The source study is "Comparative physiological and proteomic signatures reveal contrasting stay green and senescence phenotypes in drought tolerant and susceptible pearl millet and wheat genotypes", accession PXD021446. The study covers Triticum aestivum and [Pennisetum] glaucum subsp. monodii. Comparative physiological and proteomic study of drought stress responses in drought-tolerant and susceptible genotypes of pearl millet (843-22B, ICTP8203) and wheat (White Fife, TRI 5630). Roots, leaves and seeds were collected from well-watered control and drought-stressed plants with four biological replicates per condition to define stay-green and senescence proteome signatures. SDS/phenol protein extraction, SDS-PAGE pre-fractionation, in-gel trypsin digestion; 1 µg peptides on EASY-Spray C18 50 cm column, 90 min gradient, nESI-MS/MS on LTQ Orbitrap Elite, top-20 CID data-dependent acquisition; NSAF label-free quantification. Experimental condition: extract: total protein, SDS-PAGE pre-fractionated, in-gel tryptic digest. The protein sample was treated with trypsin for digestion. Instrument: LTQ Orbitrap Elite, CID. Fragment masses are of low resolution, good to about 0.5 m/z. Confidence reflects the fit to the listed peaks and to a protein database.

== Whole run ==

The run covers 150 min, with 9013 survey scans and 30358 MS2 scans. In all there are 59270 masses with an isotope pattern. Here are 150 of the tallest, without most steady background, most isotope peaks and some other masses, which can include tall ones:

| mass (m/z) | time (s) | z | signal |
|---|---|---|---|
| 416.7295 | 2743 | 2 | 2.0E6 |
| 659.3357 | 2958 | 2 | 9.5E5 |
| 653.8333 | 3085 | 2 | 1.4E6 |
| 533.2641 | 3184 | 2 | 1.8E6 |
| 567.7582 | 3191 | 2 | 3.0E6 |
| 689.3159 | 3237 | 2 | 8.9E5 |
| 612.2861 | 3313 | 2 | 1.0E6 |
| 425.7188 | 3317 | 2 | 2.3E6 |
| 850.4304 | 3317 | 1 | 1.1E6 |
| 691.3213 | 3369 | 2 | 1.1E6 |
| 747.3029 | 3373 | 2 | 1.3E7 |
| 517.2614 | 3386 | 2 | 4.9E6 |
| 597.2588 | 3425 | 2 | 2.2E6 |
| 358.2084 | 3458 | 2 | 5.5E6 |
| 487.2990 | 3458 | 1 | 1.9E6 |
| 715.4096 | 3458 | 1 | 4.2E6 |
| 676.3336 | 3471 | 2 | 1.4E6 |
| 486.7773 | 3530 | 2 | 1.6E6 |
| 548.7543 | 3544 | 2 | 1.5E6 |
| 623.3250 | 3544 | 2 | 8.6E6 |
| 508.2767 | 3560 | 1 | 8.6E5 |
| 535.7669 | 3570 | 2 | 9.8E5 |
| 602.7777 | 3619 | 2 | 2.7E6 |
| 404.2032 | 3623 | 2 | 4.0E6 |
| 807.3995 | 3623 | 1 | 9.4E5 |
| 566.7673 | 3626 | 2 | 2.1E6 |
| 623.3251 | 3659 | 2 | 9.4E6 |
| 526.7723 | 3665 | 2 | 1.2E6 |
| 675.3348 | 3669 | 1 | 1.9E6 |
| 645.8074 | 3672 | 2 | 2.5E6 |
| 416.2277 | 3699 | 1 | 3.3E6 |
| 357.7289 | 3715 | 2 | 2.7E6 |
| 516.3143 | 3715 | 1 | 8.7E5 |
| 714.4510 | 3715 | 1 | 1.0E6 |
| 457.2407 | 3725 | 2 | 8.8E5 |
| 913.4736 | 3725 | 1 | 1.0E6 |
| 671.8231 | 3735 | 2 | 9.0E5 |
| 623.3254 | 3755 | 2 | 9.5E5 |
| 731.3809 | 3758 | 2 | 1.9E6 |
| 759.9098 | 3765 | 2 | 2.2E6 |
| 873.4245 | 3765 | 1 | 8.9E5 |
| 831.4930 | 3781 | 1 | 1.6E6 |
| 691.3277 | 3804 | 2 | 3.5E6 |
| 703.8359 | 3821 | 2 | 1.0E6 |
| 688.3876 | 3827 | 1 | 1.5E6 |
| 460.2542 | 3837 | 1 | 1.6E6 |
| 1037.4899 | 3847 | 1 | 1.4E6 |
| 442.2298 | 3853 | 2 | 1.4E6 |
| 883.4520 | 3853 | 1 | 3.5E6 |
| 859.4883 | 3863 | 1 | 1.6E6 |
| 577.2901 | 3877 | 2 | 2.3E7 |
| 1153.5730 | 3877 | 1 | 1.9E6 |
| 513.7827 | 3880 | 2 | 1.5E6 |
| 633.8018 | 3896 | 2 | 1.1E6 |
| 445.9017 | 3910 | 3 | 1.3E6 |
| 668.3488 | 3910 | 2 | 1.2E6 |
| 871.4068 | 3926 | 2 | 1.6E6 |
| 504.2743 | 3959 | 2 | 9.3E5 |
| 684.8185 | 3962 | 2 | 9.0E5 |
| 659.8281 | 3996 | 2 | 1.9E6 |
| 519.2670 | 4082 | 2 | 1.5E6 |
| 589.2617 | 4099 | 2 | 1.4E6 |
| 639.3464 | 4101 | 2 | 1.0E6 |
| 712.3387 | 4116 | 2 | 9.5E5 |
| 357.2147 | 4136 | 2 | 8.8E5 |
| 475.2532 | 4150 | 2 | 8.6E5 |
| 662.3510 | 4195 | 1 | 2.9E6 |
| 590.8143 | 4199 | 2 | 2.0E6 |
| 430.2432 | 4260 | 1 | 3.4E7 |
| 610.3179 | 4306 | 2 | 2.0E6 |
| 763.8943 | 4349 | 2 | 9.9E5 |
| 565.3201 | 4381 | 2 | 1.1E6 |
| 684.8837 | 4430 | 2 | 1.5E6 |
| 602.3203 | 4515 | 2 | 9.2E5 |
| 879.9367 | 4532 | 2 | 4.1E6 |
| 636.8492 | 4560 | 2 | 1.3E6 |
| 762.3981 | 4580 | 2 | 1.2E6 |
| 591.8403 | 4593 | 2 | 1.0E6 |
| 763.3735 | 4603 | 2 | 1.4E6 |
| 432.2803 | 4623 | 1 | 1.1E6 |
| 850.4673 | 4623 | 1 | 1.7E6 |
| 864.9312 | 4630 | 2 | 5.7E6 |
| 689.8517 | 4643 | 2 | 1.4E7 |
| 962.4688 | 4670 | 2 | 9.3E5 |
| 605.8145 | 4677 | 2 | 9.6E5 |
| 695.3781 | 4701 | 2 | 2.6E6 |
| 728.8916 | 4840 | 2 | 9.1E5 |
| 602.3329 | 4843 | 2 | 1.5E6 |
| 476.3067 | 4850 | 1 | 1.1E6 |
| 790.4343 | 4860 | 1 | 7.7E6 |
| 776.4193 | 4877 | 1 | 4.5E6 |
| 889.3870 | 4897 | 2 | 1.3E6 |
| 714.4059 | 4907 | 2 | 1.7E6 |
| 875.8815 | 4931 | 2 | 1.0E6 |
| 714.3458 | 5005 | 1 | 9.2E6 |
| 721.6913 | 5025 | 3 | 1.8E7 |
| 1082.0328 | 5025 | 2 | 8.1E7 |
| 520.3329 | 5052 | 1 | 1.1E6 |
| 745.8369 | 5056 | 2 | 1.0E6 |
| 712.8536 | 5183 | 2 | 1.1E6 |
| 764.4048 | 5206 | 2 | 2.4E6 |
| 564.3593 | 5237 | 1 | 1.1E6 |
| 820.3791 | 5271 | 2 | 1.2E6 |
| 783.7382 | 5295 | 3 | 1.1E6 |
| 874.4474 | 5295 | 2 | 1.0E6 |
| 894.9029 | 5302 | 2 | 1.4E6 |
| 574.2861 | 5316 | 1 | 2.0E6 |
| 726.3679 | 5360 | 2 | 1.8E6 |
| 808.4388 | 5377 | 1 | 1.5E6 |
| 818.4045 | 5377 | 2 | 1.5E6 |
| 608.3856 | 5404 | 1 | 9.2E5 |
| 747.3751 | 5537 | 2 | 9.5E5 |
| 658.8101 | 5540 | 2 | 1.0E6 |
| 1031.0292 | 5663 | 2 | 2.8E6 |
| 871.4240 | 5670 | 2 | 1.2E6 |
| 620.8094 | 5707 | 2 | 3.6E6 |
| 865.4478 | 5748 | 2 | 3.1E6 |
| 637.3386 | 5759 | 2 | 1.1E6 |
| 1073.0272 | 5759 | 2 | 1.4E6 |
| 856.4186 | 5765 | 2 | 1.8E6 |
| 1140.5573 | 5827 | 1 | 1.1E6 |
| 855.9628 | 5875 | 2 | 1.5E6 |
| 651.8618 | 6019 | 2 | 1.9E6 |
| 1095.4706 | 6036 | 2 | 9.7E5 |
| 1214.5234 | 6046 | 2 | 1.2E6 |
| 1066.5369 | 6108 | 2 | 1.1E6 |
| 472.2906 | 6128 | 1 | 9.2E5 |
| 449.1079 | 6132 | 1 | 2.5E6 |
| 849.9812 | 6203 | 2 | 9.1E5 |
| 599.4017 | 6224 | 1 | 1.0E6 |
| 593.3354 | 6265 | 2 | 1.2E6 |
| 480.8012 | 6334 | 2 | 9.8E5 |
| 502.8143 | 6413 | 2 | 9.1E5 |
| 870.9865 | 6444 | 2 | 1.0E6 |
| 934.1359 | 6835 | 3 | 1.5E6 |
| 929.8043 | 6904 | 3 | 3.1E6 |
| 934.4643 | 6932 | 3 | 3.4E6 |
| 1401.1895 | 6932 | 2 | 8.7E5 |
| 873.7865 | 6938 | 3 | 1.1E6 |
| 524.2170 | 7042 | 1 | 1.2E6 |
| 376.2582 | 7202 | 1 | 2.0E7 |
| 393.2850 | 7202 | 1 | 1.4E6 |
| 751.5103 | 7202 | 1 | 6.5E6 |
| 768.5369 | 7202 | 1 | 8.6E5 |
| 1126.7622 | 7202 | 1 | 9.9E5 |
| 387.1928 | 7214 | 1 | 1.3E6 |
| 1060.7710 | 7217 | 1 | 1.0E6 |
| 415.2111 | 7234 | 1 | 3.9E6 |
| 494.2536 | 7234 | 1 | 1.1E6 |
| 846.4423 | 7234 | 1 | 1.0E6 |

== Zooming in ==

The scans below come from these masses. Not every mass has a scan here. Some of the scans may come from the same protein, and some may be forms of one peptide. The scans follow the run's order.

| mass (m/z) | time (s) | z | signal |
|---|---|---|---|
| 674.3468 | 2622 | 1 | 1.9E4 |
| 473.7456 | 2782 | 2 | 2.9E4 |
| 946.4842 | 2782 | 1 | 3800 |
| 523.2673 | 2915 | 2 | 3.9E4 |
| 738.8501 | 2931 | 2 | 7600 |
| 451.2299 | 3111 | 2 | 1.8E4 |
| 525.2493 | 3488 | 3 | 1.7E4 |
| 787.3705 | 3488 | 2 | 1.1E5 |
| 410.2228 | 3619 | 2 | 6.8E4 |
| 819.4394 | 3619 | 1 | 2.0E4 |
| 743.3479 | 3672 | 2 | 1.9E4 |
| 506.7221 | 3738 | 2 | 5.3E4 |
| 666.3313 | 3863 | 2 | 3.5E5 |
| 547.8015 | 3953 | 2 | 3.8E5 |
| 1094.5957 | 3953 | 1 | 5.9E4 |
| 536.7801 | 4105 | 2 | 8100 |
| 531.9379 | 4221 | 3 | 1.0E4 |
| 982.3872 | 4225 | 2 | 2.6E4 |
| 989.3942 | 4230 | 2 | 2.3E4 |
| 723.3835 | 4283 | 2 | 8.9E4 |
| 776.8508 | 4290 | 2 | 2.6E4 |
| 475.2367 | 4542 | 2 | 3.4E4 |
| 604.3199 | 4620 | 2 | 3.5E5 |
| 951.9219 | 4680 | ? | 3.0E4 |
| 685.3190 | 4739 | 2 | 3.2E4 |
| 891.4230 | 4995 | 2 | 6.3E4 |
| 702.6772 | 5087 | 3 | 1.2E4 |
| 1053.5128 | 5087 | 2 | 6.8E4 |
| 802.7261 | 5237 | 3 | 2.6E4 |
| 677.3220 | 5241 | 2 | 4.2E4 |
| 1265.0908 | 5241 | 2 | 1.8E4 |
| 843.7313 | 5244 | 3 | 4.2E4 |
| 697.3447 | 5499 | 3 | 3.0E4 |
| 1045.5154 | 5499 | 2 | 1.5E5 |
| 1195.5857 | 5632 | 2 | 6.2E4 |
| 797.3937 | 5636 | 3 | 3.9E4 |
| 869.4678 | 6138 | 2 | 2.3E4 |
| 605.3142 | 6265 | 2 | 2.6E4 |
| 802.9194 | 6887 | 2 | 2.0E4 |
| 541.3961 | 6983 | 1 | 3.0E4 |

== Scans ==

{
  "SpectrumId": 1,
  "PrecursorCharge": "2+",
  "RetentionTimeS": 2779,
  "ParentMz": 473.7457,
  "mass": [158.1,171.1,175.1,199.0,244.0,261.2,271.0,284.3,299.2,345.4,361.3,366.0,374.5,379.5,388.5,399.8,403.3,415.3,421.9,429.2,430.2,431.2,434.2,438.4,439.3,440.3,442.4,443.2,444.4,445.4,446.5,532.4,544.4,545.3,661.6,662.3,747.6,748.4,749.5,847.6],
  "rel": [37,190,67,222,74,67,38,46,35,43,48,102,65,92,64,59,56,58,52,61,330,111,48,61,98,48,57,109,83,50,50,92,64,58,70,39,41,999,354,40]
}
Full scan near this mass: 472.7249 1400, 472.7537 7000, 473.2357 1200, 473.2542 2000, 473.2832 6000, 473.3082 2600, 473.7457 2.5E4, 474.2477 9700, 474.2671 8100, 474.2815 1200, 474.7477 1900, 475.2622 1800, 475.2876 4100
Match: VVSEEVER (99%)
Protein: Uncharacterized protein (CFC21_088183, A0A9R1LBF3, Triticum aestivum)
Peak labels: y6 748.4, y6+i 749.5, b2 199.0, a2 171.1, y6-H2O^2 366.0, y4 532.4, y1 175.1, b5 544.4, b4 415.3, y3 403.3, y7 847.6, y1-NH3 158.1

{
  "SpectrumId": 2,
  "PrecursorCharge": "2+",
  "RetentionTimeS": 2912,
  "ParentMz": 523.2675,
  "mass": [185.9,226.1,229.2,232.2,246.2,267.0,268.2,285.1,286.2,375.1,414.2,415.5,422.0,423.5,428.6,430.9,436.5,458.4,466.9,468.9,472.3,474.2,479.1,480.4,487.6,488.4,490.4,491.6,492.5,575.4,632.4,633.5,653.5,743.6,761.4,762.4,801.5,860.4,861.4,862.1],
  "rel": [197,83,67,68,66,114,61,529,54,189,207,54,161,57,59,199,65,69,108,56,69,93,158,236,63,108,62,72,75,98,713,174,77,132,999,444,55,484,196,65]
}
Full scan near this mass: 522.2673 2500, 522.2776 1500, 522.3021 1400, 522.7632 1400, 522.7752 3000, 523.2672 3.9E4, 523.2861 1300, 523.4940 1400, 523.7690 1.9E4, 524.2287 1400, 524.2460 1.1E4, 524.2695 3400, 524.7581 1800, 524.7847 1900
Match: NAVEGTVEAR (99%)
Protein: DUF6598 domain-containing protein (A0A3B6BWK3, Triticum aestivum)
Peak labels: y7 761.4, y6 632.4, b3 285.1, y8 860.4, y7+i 762.4, b4 414.2, y8^2 430.9, b2 185.9, y8+i 861.4, y3 375.1, y6+i 633.5, b3-H2O 267.0, y5 575.4, y4 474.2, y2 246.2

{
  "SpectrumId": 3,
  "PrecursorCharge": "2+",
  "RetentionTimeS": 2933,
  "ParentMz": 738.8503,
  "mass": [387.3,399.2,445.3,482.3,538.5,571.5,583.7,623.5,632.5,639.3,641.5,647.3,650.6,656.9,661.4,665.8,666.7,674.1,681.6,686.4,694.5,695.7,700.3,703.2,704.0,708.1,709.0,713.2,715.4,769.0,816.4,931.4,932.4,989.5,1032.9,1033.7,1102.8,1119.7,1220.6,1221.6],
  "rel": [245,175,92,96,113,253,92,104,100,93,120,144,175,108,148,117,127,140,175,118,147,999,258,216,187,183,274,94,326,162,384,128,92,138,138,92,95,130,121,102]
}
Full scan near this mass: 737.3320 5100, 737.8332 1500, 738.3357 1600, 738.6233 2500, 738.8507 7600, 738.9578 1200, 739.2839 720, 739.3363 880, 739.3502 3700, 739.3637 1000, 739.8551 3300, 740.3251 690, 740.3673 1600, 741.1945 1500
Match: AGQTSTDTPSEAGVR (99%)
Protein: Uncharacterized protein (CFC21_088183, A0A9R1LBF3, Triticum aestivum)
Peak labels: y8 816.4, y7 715.4, b7 661.4, y11 1119.7, y9 931.4, y12 1220.6, y12+i 1221.6, y9+i 932.4, b5 445.3

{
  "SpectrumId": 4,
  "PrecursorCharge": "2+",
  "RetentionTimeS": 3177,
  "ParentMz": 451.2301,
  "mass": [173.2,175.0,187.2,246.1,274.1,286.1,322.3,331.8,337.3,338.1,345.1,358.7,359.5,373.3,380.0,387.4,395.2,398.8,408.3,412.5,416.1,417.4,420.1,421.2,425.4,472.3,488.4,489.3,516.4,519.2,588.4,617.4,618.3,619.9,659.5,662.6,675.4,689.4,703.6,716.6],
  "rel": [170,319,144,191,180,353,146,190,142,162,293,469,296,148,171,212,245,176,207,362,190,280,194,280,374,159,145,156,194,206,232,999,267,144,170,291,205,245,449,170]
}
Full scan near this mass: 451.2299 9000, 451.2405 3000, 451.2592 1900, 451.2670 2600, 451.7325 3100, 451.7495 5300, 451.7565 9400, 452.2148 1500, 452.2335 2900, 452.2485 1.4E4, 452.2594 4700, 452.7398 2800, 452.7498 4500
Match: no peptide assigned

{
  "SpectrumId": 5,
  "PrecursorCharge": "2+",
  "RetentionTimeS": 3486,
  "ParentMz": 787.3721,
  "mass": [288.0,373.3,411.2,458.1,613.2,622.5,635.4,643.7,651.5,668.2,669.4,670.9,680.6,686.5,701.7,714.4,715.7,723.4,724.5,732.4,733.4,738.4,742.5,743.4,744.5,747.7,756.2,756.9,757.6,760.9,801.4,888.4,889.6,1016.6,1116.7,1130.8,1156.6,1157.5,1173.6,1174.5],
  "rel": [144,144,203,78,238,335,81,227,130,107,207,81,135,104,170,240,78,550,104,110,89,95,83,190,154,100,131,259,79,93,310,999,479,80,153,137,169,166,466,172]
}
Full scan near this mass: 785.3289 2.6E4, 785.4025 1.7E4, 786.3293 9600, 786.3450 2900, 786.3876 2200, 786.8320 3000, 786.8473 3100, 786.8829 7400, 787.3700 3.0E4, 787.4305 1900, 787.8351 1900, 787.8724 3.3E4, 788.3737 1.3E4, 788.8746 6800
Match: TADLGGK[+43.0058]SSTSDYTK (85%)
Protein: Isopropylmalate dehydrogenase-like domain-containing protein (CFC21_083418, A0A9R1I8K7, Triticum aestivum)
Peak labels: y8 888.4, y11 1173.6, y7 801.4, y6 714.4, y5 613.2, b7-NH3 669.4, y3 411.2, y11+i 1174.5, y13^2 701.7, y11-NH3 1156.6, y10 1116.7, a4 373.3, b3 288.0, b7-H2O 668.2, b7 686.5, b5 458.1

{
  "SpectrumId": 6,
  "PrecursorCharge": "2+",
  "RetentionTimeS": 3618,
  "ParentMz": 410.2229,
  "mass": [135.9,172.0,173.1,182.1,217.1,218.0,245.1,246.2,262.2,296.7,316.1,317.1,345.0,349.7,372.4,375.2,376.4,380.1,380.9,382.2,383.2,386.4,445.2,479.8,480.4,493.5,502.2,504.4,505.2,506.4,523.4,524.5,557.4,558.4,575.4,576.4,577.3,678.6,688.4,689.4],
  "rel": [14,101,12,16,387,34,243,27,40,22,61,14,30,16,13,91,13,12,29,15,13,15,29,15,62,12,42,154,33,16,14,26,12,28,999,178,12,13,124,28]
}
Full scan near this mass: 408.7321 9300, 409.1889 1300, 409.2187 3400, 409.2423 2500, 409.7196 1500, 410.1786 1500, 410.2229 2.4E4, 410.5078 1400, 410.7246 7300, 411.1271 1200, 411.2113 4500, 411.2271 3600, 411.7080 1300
Match: MLAELSR (85%)
Protein: T-complex protein 1 subunit delta (CFC21_099360, A0A9R1N1U5, Triticum aestivum)
Peak labels: y5 575.4, a2 217.1, b2 245.1, y5+i 576.4, y4 504.4, y6 688.4, y3 375.2, b3 316.1, y2 262.2, y4+i 505.2, y6^2 345.0, b4 445.2, y6+i 689.4, y3+i 376.4

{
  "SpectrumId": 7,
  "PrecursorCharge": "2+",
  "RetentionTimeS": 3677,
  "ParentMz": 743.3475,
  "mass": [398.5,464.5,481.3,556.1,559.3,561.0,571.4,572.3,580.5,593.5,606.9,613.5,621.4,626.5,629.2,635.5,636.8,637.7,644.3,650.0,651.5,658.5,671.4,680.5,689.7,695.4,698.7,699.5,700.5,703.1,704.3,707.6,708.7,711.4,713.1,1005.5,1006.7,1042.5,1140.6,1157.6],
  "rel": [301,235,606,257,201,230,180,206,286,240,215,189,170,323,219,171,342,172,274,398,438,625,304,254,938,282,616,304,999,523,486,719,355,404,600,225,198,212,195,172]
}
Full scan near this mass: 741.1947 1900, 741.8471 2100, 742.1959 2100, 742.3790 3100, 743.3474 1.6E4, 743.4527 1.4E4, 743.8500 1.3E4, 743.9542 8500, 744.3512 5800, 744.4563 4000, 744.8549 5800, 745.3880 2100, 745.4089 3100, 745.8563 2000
Match: GISADDM[+15.9949]EAVYK[+43.0058]K (75%); or GISADDM[+15.9949]EAVYKK[+43.0058] (10%)
Protein: Large ribosomal subunit protein uL18 C-terminal eukaryotes domain-containing protein (CFC21_079337, A0A9R1HZM9, Triticum aestivum)
Peak labels under the best match: y11^2 658.5, y3 481.3, y5 651.5, y4 580.5, y7^2 464.5, b10 1005.5, y8 1042.5, b6 559.3, y9-NH3 or a11 1140.6, y9 1157.6

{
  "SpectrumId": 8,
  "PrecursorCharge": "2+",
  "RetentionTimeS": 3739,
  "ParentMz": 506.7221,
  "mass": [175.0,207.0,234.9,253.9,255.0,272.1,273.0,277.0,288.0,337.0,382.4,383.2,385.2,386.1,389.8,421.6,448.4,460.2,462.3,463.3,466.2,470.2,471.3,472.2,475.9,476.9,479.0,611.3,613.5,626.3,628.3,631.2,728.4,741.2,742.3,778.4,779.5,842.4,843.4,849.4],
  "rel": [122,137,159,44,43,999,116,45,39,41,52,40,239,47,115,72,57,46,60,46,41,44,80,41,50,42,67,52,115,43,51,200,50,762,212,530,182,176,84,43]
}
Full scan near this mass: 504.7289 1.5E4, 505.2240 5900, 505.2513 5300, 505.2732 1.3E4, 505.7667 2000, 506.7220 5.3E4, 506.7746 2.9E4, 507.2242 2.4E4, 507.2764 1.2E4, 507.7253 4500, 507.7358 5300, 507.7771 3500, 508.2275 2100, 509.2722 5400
Match: YAFEDDPR (99%)
Protein: Uncharacterized protein (CAMPLR22A2D_LOCUS1635, A0A9R1ERD8, Triticum aestivum)
Peak labels: y2 272.1, b6 741.2, y6 778.4, b6+i 742.3, y5 631.2, y6+i 779.5, b2 234.9, a2 207.0, y1 175.0, y6^2 389.8, b5 626.3, y7 849.4

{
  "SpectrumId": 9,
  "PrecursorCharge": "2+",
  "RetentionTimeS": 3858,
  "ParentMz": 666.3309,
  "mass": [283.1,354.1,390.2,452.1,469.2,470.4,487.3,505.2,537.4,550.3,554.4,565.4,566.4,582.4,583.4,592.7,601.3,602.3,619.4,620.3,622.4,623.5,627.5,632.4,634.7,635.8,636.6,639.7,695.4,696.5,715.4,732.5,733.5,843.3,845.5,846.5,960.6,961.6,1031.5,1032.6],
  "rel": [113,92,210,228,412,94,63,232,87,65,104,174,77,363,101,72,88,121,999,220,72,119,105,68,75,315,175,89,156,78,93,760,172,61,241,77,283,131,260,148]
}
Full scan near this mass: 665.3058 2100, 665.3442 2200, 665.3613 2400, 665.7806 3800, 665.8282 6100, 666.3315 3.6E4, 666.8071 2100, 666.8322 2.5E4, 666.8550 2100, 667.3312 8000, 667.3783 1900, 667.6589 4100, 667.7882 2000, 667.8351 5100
Match: EK[+43.0058]ADLLNDSQR (85%)
Protein: Mitochondrial ATP synthase (A0A3B6PG16, Triticum aestivum)
Peak labels: y5 619.4, y6 732.5, b4-H2O 469.2, b5-H2O 582.4, y8 960.6, y9 1031.5, y7 845.5, y4 505.2, y5+i 620.3, y3 390.2, y6+i 733.5, b6-H2O 695.4, y9+i 1032.6, y8+i 961.6, b5-H2O+i 583.4, y6-NH3 715.4, y5-H2O 601.3, y7+i 846.5

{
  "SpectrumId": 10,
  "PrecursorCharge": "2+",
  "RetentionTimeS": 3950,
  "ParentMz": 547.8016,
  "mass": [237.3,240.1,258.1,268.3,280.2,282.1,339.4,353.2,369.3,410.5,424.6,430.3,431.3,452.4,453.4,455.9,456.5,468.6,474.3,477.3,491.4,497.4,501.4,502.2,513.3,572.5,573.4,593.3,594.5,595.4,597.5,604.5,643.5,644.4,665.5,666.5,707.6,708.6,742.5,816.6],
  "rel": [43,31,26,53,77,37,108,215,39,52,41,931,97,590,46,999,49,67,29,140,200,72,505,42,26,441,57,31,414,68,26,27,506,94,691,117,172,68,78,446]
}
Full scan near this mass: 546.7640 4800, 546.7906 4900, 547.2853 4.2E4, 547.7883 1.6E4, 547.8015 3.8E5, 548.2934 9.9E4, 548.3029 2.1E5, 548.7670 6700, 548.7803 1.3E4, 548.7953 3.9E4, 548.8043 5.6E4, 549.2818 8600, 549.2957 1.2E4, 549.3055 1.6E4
Match: [+42.0106]-AAPAVAAAPSAR (99%)
Protein: T-complex protein 1 subunit delta (CFC21_099360, A0A9R1N1U5, Triticum aestivum)
Peak labels: y10^2 455.9, y4 430.3, b8 665.5, b5 452.4, y7 643.5, y5 501.4, y6 572.5, b7 594.5, b4 353.2, y11^2 491.4, b8+i 666.5, y4+i 431.3, y7+i 644.4, y8 742.5, b7+i 595.4, y6+i 573.4, b5+i 453.4, y5+i 502.2, b3 282.1

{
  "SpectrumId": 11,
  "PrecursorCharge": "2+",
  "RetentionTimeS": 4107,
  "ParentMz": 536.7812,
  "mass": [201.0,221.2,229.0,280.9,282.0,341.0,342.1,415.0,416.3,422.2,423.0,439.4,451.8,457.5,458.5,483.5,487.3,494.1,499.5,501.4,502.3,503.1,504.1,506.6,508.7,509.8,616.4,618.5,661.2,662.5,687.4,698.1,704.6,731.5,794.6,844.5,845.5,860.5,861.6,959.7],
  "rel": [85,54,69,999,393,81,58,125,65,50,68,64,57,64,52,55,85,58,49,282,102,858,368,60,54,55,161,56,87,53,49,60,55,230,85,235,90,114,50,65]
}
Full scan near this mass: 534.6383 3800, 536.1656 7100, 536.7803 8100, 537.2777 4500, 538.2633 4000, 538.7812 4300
Match: LDLDDPSAVK (85%)
Peak labels: y5 501.4, y8 844.5, y7 731.5, y6 616.4, y5+i 502.3, y8+i 845.5, a2 201.0, y8^2 423.0, y9 959.7, b4-H2O 439.4, b4 457.5

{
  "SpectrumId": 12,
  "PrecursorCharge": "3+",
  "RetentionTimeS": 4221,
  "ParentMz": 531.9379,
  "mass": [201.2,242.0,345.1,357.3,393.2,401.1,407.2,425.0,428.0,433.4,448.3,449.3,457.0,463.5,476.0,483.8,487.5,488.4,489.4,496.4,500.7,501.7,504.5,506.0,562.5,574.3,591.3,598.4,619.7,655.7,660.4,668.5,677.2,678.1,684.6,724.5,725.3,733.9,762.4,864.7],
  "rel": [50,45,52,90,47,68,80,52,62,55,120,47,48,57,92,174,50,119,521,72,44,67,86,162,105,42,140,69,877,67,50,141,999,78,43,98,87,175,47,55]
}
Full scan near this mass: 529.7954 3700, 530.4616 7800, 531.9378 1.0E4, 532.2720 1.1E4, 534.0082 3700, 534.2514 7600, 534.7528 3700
Match: GALDGGLDIPHSDK[+43.0058]R (35%)
Protein: Large ribosomal subunit protein uL18 C-terminal eukaryotes domain-containing protein (CFC21_079337, A0A9R1HZM9, Triticum aestivum), if the peptide is right
Peak labels: y12^2 677.2, y11^2 619.7, y13^3 489.4, y8^2 506.0, y7^2 448.3, y9^2 562.5, y13-H2O^2 724.5, b4 357.3, b3 242.0

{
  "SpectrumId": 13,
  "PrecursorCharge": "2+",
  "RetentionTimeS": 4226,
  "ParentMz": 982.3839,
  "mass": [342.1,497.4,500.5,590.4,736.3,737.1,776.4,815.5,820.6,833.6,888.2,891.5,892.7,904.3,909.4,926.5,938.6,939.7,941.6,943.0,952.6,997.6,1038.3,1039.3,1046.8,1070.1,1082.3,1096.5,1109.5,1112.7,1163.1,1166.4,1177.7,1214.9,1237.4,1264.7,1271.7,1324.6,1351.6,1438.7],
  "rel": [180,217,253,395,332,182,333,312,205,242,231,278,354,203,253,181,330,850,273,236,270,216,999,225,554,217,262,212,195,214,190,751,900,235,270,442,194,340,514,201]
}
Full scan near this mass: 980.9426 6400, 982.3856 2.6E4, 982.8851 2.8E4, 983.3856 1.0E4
Match: LNALNNSAGAADDDEDDDE (99%)
Protein: Large ribosomal subunit protein uL18 C-terminal eukaryotes domain-containing protein (CFC21_079337, A0A9R1HZM9, Triticum aestivum)
Peak labels: y9 1038.3, y11 1166.4, y13 1324.6, y12 1237.4, b10-NH3 909.4, y9+i 1039.3, b11 997.6, b12 1112.7, y14 1438.7, y10 1109.5, b10 926.5

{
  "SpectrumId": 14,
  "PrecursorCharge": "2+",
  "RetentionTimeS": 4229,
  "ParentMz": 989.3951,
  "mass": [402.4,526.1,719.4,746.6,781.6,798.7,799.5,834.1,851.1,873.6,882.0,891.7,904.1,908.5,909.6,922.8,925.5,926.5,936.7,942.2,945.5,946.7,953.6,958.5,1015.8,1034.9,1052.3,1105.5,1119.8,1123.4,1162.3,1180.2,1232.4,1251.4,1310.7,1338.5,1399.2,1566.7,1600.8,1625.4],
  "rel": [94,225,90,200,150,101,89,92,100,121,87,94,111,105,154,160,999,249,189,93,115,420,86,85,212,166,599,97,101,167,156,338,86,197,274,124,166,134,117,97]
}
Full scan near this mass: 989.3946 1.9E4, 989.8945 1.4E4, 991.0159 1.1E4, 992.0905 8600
Match: LNALNNSAGAADDDEEDDE (90%)
Protein: a variant or close relative of Large ribosomal subunit protein uL18 C-terminal eukaryotes domain-containing protein (CFC21_079337, A0A9R1HZM9, Triticum aestivum)
Peak labels: y9 1052.3, y11 1180.2, b5 526.1, y12 1251.4, y10 1123.4, y11-H2O 1162.3, b10-NH3 909.6, y15 1566.7, y13 1338.5, b16 1600.8, b10-H2O 908.5, b8 798.7

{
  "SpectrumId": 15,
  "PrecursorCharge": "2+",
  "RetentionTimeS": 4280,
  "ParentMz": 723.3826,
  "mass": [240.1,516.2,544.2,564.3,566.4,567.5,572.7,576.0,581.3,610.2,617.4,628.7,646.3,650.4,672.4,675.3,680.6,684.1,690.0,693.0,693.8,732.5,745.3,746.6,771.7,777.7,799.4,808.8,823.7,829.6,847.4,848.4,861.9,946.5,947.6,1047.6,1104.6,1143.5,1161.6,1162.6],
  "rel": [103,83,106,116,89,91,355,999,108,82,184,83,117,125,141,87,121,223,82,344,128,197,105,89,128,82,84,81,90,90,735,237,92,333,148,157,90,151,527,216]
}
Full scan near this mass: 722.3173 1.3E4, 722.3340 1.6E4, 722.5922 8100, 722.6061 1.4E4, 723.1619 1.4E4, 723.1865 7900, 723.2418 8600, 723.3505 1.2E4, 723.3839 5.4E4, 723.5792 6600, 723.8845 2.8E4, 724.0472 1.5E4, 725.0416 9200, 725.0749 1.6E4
Match: K[+43.0058]LGGTVDDTELVR (70%); or [+43.0058]-KLGGTVDDTELVR (15%)
Protein: T-complex protein 1 subunit delta (CFC21_099360, A0A9R1N1U5, Triticum aestivum)
Peak labels under the best match: y7 847.4, y11 1161.6, y8 946.5, y7+i 848.4, y11+i 1162.6, y6 732.5, y5 617.4, y9 1047.6, y11-H2O 1143.5, y8+i 947.6, b6-H2O or y11^2 581.3, b8 829.6, y10 1104.6, y4 516.2

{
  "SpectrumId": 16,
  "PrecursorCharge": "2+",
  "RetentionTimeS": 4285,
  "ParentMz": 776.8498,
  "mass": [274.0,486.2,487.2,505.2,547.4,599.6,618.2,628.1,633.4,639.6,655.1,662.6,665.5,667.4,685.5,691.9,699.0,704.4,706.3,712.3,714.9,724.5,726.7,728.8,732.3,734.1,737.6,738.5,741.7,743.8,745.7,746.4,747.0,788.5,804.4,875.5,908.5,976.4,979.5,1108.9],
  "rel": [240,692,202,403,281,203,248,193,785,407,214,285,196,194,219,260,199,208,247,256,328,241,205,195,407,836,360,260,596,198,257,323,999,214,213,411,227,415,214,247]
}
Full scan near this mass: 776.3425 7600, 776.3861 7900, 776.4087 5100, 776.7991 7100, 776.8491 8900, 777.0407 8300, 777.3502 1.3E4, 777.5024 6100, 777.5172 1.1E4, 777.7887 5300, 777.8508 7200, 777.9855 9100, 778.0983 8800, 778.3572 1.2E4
Match: EEFK[+43.0058]DEVM[+15.9949]PDVR (50%)
Protein: Mitochondrial ATP synthase (A0A3B6PG16, Triticum aestivum), if the peptide is right
Peak labels: y5 633.4, y4 486.2, y8 976.4, y6 732.3, y11^2 712.3, y2 274.0, b6-NH3 804.4, y4+i 487.2

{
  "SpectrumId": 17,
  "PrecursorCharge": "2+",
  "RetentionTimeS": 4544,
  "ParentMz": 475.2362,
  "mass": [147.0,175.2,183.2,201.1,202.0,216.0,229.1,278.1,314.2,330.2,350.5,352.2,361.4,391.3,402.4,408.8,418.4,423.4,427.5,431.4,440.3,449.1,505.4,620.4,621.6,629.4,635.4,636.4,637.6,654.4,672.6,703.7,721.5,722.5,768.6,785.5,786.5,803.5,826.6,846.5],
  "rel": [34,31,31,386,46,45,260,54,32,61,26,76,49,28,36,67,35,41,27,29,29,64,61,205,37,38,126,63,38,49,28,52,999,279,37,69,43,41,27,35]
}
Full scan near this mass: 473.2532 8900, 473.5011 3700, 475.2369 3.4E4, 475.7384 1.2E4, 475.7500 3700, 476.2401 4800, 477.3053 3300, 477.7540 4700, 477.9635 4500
Match: DLTDNLMK (99%)
Protein: Actin (LOC123057740, W5AFW9, Triticum aestivum)
Peak labels: y6 721.5, a2 201.1, y6+i 722.5, b2 229.1, y5 620.4, b7-H2O 785.5, b3 330.2, y4 505.4, y2 278.1, b6-H2O 654.4, b7 803.5, y5+i 621.6, y3 391.3

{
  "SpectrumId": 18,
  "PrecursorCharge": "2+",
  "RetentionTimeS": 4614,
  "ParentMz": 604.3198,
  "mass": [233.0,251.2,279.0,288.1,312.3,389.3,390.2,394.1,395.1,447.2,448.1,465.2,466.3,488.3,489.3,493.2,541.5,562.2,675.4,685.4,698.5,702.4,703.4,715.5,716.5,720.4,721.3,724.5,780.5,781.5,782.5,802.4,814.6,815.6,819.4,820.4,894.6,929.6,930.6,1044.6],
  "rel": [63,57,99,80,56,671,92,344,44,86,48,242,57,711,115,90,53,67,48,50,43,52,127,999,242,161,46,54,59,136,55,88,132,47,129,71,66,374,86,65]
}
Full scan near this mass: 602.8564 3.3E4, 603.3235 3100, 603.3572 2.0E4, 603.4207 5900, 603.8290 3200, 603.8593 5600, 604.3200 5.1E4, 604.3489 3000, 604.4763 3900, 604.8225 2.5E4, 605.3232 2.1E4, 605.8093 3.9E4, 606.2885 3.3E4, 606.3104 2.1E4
Match: YDDVNLVTIR (99%)
Protein: Isopropylmalate dehydrogenase-like domain-containing protein (CFC21_083418, A0A9R1I8K7, Triticum aestivum)
Peak labels: y6 715.5, y4 488.3, y3 389.3, y8 929.6, b3 394.1, a4 465.2, y6+i 716.5, b6 720.4, y7 814.6, b7 819.4, b6-NH3 703.4, y4+i 489.3, b2 279.0, y3+i 390.2, b4 493.2, b7-NH3 802.4, y8+i 930.6, y2 288.1, b7+i 820.4, y9 1044.6, a2 251.2, b6-H2O 702.4, y7+i 815.6, b6+i 721.3, b3+i 395.1, y6-NH3 698.5

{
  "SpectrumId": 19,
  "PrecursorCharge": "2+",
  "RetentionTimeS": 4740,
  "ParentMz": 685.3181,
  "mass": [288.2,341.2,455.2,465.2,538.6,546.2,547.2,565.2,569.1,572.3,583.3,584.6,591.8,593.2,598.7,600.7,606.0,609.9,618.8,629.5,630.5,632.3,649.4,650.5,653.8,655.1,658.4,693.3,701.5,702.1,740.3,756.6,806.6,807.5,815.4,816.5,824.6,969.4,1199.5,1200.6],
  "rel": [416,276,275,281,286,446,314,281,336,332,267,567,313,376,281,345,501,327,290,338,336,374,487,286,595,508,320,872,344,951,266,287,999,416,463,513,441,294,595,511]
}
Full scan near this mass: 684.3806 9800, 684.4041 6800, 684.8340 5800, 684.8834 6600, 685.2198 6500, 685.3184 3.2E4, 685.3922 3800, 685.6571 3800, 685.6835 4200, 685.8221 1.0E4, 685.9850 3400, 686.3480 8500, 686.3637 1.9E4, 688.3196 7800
Match: AVDDYLM[+15.9949]EEIR (99%)
Protein: Uncharacterized protein (CFC21_088183, A0A9R1LBF3, Triticum aestivum)
Peak labels: y6 806.6, y5 693.3, y9 1199.5, y9+i 1200.6, y4 546.2, y2 288.2, y6+i 807.5, y7 969.4

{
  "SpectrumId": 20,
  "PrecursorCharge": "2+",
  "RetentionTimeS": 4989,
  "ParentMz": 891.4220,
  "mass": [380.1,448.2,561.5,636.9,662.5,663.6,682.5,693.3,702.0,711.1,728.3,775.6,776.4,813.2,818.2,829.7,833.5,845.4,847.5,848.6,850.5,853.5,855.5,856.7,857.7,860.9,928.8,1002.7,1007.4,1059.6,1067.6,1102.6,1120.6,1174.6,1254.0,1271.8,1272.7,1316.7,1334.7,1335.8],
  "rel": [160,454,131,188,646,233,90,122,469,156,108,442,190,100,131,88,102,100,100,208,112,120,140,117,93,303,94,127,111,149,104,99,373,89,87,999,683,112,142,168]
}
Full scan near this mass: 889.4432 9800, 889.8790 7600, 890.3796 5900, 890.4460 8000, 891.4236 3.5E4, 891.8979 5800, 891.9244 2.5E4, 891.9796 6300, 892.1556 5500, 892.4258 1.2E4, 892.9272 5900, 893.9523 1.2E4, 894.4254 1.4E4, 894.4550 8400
Match: SYEMPDGQVITIGSER (99%)
Protein: Actin (LOC123057740, W5AFW9, Triticum aestivum)
Peak labels: y12 1271.8, y12+i 1272.7, y6 662.5, y13^2 702.0, y4 448.2, y7 775.6, b10 1120.6, y6+i 663.6, y7+i 776.4, b3 380.1, y10 1059.6, b12 1334.7, y5 561.5, y9 1002.7, b12-H2O 1316.7, b9 1007.4, b10-H2O 1102.6, y11 1174.6

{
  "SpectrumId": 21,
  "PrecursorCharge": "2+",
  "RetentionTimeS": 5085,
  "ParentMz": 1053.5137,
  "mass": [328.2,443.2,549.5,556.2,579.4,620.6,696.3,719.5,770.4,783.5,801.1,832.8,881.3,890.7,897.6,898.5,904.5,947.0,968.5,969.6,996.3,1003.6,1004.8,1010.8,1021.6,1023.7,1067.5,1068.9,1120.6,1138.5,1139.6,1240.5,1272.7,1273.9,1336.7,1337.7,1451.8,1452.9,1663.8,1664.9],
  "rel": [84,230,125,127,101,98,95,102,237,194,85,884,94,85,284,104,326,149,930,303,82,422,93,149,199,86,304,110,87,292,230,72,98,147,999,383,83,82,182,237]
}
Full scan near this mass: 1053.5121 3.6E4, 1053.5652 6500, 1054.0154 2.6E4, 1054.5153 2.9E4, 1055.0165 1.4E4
Match: ITIDPDDPTAVANYAQVM[+15.9949]R (99%)
Protein: Mitochondrial ATP synthase (A0A3B6PG16, Triticum aestivum)
Peak labels: y12 1336.7, y8 or b9 968.5, y15^2 832.8, y12+i 1337.7, y9 1067.5, y10 or b11 1138.5, y7 897.6, b7 770.4, b4 443.2, b10-H2O 1021.6, y6 783.5, y15 1663.8, y4 549.5, y7+i 898.5, y5 or y11^2 620.6, b11-H2O 1120.6, b3 328.2, y13 1451.8, y13+i 1452.9

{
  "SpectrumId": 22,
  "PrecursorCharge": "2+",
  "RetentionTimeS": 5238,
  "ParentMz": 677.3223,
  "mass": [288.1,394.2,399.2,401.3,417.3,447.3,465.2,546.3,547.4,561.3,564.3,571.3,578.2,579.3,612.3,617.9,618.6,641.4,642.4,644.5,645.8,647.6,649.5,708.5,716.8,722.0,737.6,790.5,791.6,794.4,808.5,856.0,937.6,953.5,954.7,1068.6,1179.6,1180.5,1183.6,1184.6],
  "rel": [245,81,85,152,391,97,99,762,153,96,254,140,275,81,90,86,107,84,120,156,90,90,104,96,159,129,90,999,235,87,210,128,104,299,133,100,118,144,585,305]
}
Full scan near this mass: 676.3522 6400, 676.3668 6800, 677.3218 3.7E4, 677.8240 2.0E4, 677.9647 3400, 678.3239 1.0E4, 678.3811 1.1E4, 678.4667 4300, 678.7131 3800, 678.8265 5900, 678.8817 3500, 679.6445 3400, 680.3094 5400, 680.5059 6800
Against scan 19, this peptide measures about 15.99 Da lighter. Recurring here: that scan's y4. Moved by the same mass: that scan's y6 to 790.5, y7 to 953.5, y9 to 1183.6.
Match: AVDDYLMEEIR (99%)
Protein: Uncharacterized protein (CFC21_088183, A0A9R1LBF3, Triticum aestivum)
Peak labels: y6 790.5, y4 546.3, y9 1183.6, y3 417.3, y9+i 1184.6, y7 953.5, b5 564.3, y6+i 791.6, b7 808.5, y4+i 547.4, b4 401.3, b10 1179.6, b8 937.6, y8 1068.6

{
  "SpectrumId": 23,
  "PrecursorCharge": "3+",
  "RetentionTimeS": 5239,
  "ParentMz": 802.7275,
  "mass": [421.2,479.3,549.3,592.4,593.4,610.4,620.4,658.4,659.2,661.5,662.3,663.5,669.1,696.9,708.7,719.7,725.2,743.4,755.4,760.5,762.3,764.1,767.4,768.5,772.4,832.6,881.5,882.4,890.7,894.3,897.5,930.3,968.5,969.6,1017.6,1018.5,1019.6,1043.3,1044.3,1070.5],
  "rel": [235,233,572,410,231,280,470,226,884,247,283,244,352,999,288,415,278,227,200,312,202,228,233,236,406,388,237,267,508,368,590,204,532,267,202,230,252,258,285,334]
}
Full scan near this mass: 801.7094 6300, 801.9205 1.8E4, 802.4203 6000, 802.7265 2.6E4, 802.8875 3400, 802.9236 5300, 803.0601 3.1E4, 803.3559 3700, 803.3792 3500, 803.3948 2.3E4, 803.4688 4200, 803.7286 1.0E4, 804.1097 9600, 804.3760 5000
Match: EK[+43.0058]ITIDPDDPTAVANYAQVM[+15.9949]R (30%); or [+43.0058]-EKITIDPDDPTAVANYAQVM[+15.9949]R (5%)
Protein: Mitochondrial ATP synthase (A0A3B6PG16, Triticum aestivum), if the peptide is right
Peak labels under the best match: y7 897.5, y4 549.3, y8 968.5, y5 620.4, b13^2 719.7, y15^2 832.6, b16^2 894.3, y12^2 669.1, b9 1070.5, b5-H2O 610.4, y8+i 969.6, b19^2 1043.3, b12-H2O^2 661.5, y3 421.2, b6 743.4, b14^2 755.4

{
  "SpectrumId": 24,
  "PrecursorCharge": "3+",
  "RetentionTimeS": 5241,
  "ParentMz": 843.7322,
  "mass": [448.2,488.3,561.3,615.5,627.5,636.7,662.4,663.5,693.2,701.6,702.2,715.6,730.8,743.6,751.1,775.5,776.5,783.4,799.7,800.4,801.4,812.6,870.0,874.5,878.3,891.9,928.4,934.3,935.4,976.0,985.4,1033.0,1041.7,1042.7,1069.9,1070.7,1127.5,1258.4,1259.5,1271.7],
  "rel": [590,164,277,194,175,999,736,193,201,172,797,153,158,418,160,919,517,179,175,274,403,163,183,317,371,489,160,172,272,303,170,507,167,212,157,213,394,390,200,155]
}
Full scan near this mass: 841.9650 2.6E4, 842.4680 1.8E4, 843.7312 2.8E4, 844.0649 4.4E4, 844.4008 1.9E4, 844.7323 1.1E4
Match: SSSSVEK[+43.0058]SYEMPDGQVITIGSER (35%)
Protein: Actin (LOC123057740, W5AFW9, Triticum aestivum), if the peptide is right
Peak labels: y12^2 636.7, y7 775.5, y13^2 702.2, y6 662.4, y4 or b5 448.2, y7+i 776.5, b10 1127.5, b11 1258.4, b16^2 878.3, y8 874.5, b18-H2O^2 976.0, y5 561.3, b11+i 1259.5, y6+i 663.5, y12-H2O^2 627.5, b17^2 934.3, b18^2 985.4, y18^2 or b19^2 1041.7, b20^2 1069.9, y12 1271.7

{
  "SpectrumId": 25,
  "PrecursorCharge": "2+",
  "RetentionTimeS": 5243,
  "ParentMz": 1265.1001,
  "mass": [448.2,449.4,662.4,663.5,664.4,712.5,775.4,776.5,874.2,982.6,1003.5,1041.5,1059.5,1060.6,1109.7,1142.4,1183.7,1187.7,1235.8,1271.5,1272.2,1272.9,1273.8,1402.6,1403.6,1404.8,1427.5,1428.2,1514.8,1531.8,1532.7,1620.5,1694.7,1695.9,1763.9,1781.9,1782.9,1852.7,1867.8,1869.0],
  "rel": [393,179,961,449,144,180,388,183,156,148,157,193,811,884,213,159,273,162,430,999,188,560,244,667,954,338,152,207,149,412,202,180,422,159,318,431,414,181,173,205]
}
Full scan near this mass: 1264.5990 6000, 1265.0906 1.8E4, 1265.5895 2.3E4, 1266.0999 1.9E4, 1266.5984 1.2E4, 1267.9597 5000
Relative to scan 20, the neutral mass is about 747.36 Da heavier. The peaks in common include scan 20's y6, y7, y10 and y12. Shifted by that mass: scan 20's b10 to 1867.8 (b17 here).
Match: SSSSVEK[+43.0058]SYEMPDGQVITIGSER (85%)
Protein: Actin (LOC123057740, W5AFW9, Triticum aestivum)
Peak labels: y12 1271.5, y6 662.4, y10 1059.5, y13 1402.6, y6+i 663.5, y16 1781.9, y15 1694.7, y16+i 1782.9, y14 1531.8, y4 or b5 448.2, y7 775.4, b10-H2O 1109.7, y14+i 1532.7, y7+i 776.5, b17 1867.8, y15+i 1695.9, y8 874.2, y14-NH3 1514.8

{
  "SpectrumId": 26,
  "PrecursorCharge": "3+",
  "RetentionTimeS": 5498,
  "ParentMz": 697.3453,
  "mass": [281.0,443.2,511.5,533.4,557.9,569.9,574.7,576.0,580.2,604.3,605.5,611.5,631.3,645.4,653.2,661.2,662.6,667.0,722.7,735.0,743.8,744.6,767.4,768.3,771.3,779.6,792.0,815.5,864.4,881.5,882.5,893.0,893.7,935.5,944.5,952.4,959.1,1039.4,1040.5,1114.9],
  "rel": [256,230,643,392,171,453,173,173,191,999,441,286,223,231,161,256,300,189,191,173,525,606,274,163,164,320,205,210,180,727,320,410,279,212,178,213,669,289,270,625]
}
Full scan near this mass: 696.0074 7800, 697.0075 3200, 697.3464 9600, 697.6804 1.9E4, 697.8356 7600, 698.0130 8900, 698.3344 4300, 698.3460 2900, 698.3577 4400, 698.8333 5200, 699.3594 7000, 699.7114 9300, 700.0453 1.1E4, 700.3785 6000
Relative to scan 21, the neutral mass is about 16.00 Da lighter. Shared peaks include that scan's b4. Shifted by that mass: scan 21's y4 to 533.4, y6 to 767.4, y7 to 881.5.
Match: ITIDPDDPTAVANYAQVMR (90%)
Protein: Mitochondrial ATP synthase (A0A3B6PG16, Triticum aestivum)
Peak labels: y5 604.3, y7 881.5, b10-H2O^2 511.5, b14^2 743.8, b11^2 569.9, b17^2 893.0, y4 533.4, y7+i 882.5, b15^2 779.6, b13^2 662.6, b10 1039.4, y6 767.4, y12^2 661.2, b4 443.2, y8 952.4, y8-NH3 935.5, y15-H2O^2 815.5, y7-NH3 864.4, b14-H2O^2 735.0, y6+i 768.3, b13-H2O^2 653.2

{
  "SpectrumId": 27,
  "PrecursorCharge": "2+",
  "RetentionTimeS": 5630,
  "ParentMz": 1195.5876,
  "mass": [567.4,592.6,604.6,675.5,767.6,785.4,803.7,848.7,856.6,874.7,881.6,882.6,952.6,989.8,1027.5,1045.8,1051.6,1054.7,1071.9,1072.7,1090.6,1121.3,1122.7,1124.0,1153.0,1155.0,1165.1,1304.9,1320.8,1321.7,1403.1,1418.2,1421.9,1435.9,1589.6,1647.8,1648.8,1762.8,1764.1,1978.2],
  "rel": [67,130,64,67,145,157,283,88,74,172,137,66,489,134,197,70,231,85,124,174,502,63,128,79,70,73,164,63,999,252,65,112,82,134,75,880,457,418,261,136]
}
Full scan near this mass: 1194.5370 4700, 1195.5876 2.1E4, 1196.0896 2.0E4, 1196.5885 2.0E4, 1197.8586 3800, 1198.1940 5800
Compared with scan 26, the neutral mass is about 300.15 Da heavier. The peaks in common include scan 26's y5, y6, y7 and y8.
Match: EK[+43.0058]ITIDPDDPTAVANYAQVMR (80%); or [+43.0058]-EKITIDPDDPTAVANYAQVMR (10%)
Protein: Mitochondrial ATP synthase (A0A3B6PG16, Triticum aestivum)
Peak labels under the best match: y12 1320.8, y15 1647.8, y8 952.6, y15+i 1648.8, y16 1762.8, b15-H2O^2 803.7, y9 1051.6, y6 767.6, y7 881.6, y13 1435.9, y10 1122.7, b13-NH3 1421.9, y19^2 1045.8, y7+i 882.6, y5 604.6

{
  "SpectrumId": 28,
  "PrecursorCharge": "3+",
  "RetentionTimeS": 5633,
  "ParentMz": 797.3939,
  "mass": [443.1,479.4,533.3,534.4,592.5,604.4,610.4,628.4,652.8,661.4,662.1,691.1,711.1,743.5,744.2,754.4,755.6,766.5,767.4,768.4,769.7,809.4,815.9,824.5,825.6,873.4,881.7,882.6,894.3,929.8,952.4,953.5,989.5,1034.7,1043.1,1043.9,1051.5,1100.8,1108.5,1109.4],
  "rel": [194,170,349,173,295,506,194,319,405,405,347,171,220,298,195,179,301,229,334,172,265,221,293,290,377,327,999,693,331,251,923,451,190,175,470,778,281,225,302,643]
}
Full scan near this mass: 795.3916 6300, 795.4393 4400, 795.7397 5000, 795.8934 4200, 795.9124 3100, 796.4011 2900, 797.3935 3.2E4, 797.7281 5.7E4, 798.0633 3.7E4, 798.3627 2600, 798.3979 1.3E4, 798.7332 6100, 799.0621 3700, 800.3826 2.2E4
Relative to scan 26, the neutral mass is about 300.15 Da heavier. Recurring here: scan 26's y4, y5, y6 and y8. Shifted by that mass, divided by the ion's charge: that scan's b4 to 743.5 (b6 here), b14^2 to 894.3 (b16^2 here), b17^2 to 1043.1 (b19^2 here).
Match: EK[+43.0058]ITIDPDDPTAVANYAQVMR (60%); or [+43.0058]-EKITIDPDDPTAVANYAQVMR (30%)
Protein: Mitochondrial ATP synthase (A0A3B6PG16, Triticum aestivum)
Peak labels under the best match: y8 952.4, y5 604.4, b19^2 1043.1, y8+i 953.5, y4 533.3, y6 767.4, b16^2 894.3, b5 628.4, b20^2 1108.5, b14^2 755.6, b6 743.5, y15-NH3^2 or y15-H2O^2 815.9, y15^2 824.5, y9 1051.5, b17^2 or y17-H2O^2 929.8, b13-H2O^2 711.1, b5-H2O 610.4, y20^3 754.4, y6+i 768.4

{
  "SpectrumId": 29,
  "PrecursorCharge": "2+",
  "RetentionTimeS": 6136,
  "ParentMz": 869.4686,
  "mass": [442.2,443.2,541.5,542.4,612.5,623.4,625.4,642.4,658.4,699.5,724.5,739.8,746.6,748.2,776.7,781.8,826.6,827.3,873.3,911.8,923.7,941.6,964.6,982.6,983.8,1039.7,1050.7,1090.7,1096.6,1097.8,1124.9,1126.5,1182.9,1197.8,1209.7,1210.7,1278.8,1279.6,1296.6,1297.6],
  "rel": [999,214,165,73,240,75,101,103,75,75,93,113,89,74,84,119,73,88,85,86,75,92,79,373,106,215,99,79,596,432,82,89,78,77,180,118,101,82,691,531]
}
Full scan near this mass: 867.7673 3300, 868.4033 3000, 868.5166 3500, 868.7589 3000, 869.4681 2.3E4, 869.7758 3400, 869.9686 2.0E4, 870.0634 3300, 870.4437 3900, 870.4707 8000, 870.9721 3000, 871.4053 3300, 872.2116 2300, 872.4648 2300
Match: DSVNLLGGPSWAVPLGR (99%)
Protein: Peroxidase (LOC123136297, A0A3B6PIM0, Triticum aestivum)
Peak labels: y4 442.2, b13 1296.6, y11 1096.6, b13+i 1297.6, y9 982.6, y6 612.5, y10 1039.7, y4+i 443.2, y12 1209.7, y5 541.5, y12+i 1210.7, y9+i 983.8, b6 642.4, b6-NH3 625.4, b13-H2O 1278.8, b11 1126.5, y9-H2O 964.6, b12 1197.8, b10-NH3 923.7, b7 699.5, y5+i 542.4

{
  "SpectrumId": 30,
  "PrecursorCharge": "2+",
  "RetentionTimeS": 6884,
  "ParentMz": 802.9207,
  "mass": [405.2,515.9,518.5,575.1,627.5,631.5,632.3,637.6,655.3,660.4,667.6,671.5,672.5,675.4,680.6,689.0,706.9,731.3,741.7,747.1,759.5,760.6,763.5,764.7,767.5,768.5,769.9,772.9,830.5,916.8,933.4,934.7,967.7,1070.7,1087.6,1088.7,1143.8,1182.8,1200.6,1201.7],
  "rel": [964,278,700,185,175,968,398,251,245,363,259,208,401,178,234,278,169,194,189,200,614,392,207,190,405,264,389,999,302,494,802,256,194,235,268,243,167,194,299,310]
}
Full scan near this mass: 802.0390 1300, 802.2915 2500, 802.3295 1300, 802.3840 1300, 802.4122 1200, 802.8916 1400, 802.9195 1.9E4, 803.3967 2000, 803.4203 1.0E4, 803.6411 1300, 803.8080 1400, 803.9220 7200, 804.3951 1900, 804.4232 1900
Match: DLTDNLMK[+43.0058]ILTER (35%)
Protein: Actin (LOC123057740, W5AFW9, Triticum aestivum), if the peptide is right
Peak labels: y5 631.5, y3 405.2, y7 933.4, y4 518.5, b6 672.5, y5+i 632.3, b10 1200.6, y11^2 689.0, b9 1087.6, b6-NH3 655.3, b9-NH3 1070.7

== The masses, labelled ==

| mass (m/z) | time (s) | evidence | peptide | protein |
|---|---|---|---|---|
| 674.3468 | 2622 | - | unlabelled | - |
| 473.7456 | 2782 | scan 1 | VVSEEVER | Uncharacterized protein (A0A9R1LBF3) |
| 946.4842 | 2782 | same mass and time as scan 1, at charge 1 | VVSEEVER | Uncharacterized protein (A0A9R1LBF3) |
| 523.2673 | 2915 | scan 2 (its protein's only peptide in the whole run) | NAVEGTVEAR | DUF6598 domain-containing protein (A0A3B6BWK3) (rests on one peptide) |
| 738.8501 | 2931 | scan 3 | AGQTSTDTPSEAGVR | Uncharacterized protein (A0A9R1LBF3) |
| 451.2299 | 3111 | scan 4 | unlabelled | - |
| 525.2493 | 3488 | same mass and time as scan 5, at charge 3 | TADLGGK[+43.0058]SSTSDYTK | Isopropylmalate dehydrogenase-like domain-containing protein (A0A9R1I8K7) |
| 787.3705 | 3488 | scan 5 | TADLGGK[+43.0058]SSTSDYTK | Isopropylmalate dehydrogenase-like domain-containing protein (A0A9R1I8K7) |
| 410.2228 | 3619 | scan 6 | MLAELSR | T-complex protein 1 subunit delta (A0A9R1N1U5) |
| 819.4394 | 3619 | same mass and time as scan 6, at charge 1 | MLAELSR | T-complex protein 1 subunit delta (A0A9R1N1U5) |
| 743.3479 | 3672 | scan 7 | GISADDM[+15.9949]EAVYK[+43.0058]K (site uncertain) | Large ribosomal subunit protein uL18 C-terminal eukaryotes domain-containing protein (A0A9R1HZM9) |
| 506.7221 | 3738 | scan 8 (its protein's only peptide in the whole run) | YAFEDDPR | Uncharacterized protein (A0A9R1ERD8) (rests on one peptide) |
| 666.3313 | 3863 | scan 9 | EK[+43.0058]ADLLNDSQR | Mitochondrial ATP synthase (A0A3B6PG16) |
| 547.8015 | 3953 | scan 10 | [+42.0106]-AAPAVAAAPSAR | T-complex protein 1 subunit delta (A0A9R1N1U5) |
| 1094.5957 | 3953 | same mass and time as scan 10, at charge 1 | [+42.0106]-AAPAVAAAPSAR | T-complex protein 1 subunit delta (A0A9R1N1U5) |
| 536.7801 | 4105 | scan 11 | LDLDDPSAVK | - |
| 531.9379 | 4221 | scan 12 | GALDGGLDIPHSDK[+43.0058]R (only a guess) | Large ribosomal subunit protein uL18 C-terminal eukaryotes domain-containing protein (A0A9R1HZM9), if the peptide is right |
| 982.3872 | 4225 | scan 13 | LNALNNSAGAADDDEDDDE | Large ribosomal subunit protein uL18 C-terminal eukaryotes domain-containing protein (A0A9R1HZM9) |
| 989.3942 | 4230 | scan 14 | LNALNNSAGAADDDEEDDE | a variant or close relative of Large ribosomal subunit protein uL18 C-terminal eukaryotes domain-containing protein (A0A9R1HZM9) |
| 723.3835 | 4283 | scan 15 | K[+43.0058]LGGTVDDTELVR (site uncertain) | T-complex protein 1 subunit delta (A0A9R1N1U5) |
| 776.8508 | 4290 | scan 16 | EEFK[+43.0058]DEVM[+15.9949]PDVR (uncertain) | Mitochondrial ATP synthase (A0A3B6PG16), if the peptide is right |
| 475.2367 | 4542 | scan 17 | DLTDNLMK | Actin (W5AFW9) |
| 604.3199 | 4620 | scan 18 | YDDVNLVTIR | Isopropylmalate dehydrogenase-like domain-containing protein (A0A9R1I8K7) |
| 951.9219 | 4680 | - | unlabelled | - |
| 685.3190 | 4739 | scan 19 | AVDDYLM[+15.9949]EEIR | Uncharacterized protein (A0A9R1LBF3) |
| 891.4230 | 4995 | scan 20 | SYEMPDGQVITIGSER | Actin (W5AFW9) |
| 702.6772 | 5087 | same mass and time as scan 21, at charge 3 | ITIDPDDPTAVANYAQVM[+15.9949]R | Mitochondrial ATP synthase (A0A3B6PG16) |
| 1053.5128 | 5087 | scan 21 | ITIDPDDPTAVANYAQVM[+15.9949]R | Mitochondrial ATP synthase (A0A3B6PG16) |
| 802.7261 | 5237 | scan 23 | EK[+43.0058]ITIDPDDPTAVANYAQVM[+15.9949]R (only a guess) | Mitochondrial ATP synthase (A0A3B6PG16), if the peptide is right |
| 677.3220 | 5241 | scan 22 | AVDDYLMEEIR | Uncharacterized protein (A0A9R1LBF3) |
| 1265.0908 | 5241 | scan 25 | SSSSVEK[+43.0058]SYEMPDGQVITIGSER | Actin (W5AFW9) |
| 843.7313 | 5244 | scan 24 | SSSSVEK[+43.0058]SYEMPDGQVITIGSER (only a guess) | Actin (W5AFW9), if the peptide is right |
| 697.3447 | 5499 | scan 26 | ITIDPDDPTAVANYAQVMR | Mitochondrial ATP synthase (A0A3B6PG16) |
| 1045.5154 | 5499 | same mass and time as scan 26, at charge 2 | ITIDPDDPTAVANYAQVMR | Mitochondrial ATP synthase (A0A3B6PG16) |
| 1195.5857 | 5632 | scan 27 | EK[+43.0058]ITIDPDDPTAVANYAQVMR (site uncertain) | Mitochondrial ATP synthase (A0A3B6PG16) |
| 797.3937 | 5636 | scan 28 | EK[+43.0058]ITIDPDDPTAVANYAQVMR (site uncertain) | Mitochondrial ATP synthase (A0A3B6PG16) |
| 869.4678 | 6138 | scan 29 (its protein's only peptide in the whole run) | DSVNLLGGPSWAVPLGR | Peroxidase (A0A3B6PIM0) (rests on one peptide) |
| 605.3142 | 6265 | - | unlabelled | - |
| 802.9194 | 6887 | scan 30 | DLTDNLMK[+43.0058]ILTER (only a guess) | Actin (W5AFW9), if the peptide is right |
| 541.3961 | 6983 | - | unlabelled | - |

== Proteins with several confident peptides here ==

- Scans 1, 3, 19 and 22: 3 peptides of Uncharacterized protein (CFC21_088183, A0A9R1LBF3, Triticum aestivum). These scans cover residues 69-76, 441-455 and 548-558 of its 651 residues.
- Scans 5 and 18: 2 peptides of Isopropylmalate dehydrogenase-like domain-containing protein (CFC21_083418, A0A9R1I8K7, Triticum aestivum). These scans cover residues 171-180 and 376-390 of its 396 residues.
- Scans 6, 10 and 15: 3 peptides of T-complex protein 1 subunit delta (CFC21_099360, A0A9R1N1U5, Triticum aestivum). These scans cover residues 2-13, 84-90 and 207-219 of its 534 residues.
- Scans 7, 13 and 14: 3 peptides of Large ribosomal subunit protein uL18 C-terminal eukaryotes domain-containing protein (CFC21_079337, A0A9R1HZM9, Triticum aestivum) or of its close relatives. Scan 12 may belong here too.
- Scans 9, 21, 26, 27 and 28: 3 peptides of Mitochondrial ATP synthase (A0A3B6PG16, Triticum aestivum). These scans cover residues 66-86 and 90-100 of its 238 residues. Scans 16 and 23 may belong here too.
- Scans 17, 20 and 25: 3 peptides of Actin (LOC123057740, W5AFW9, Triticum aestivum). These scans cover residues 185-192 and 233-255 of its 376 residues. Scans 24 and 30 may belong here too.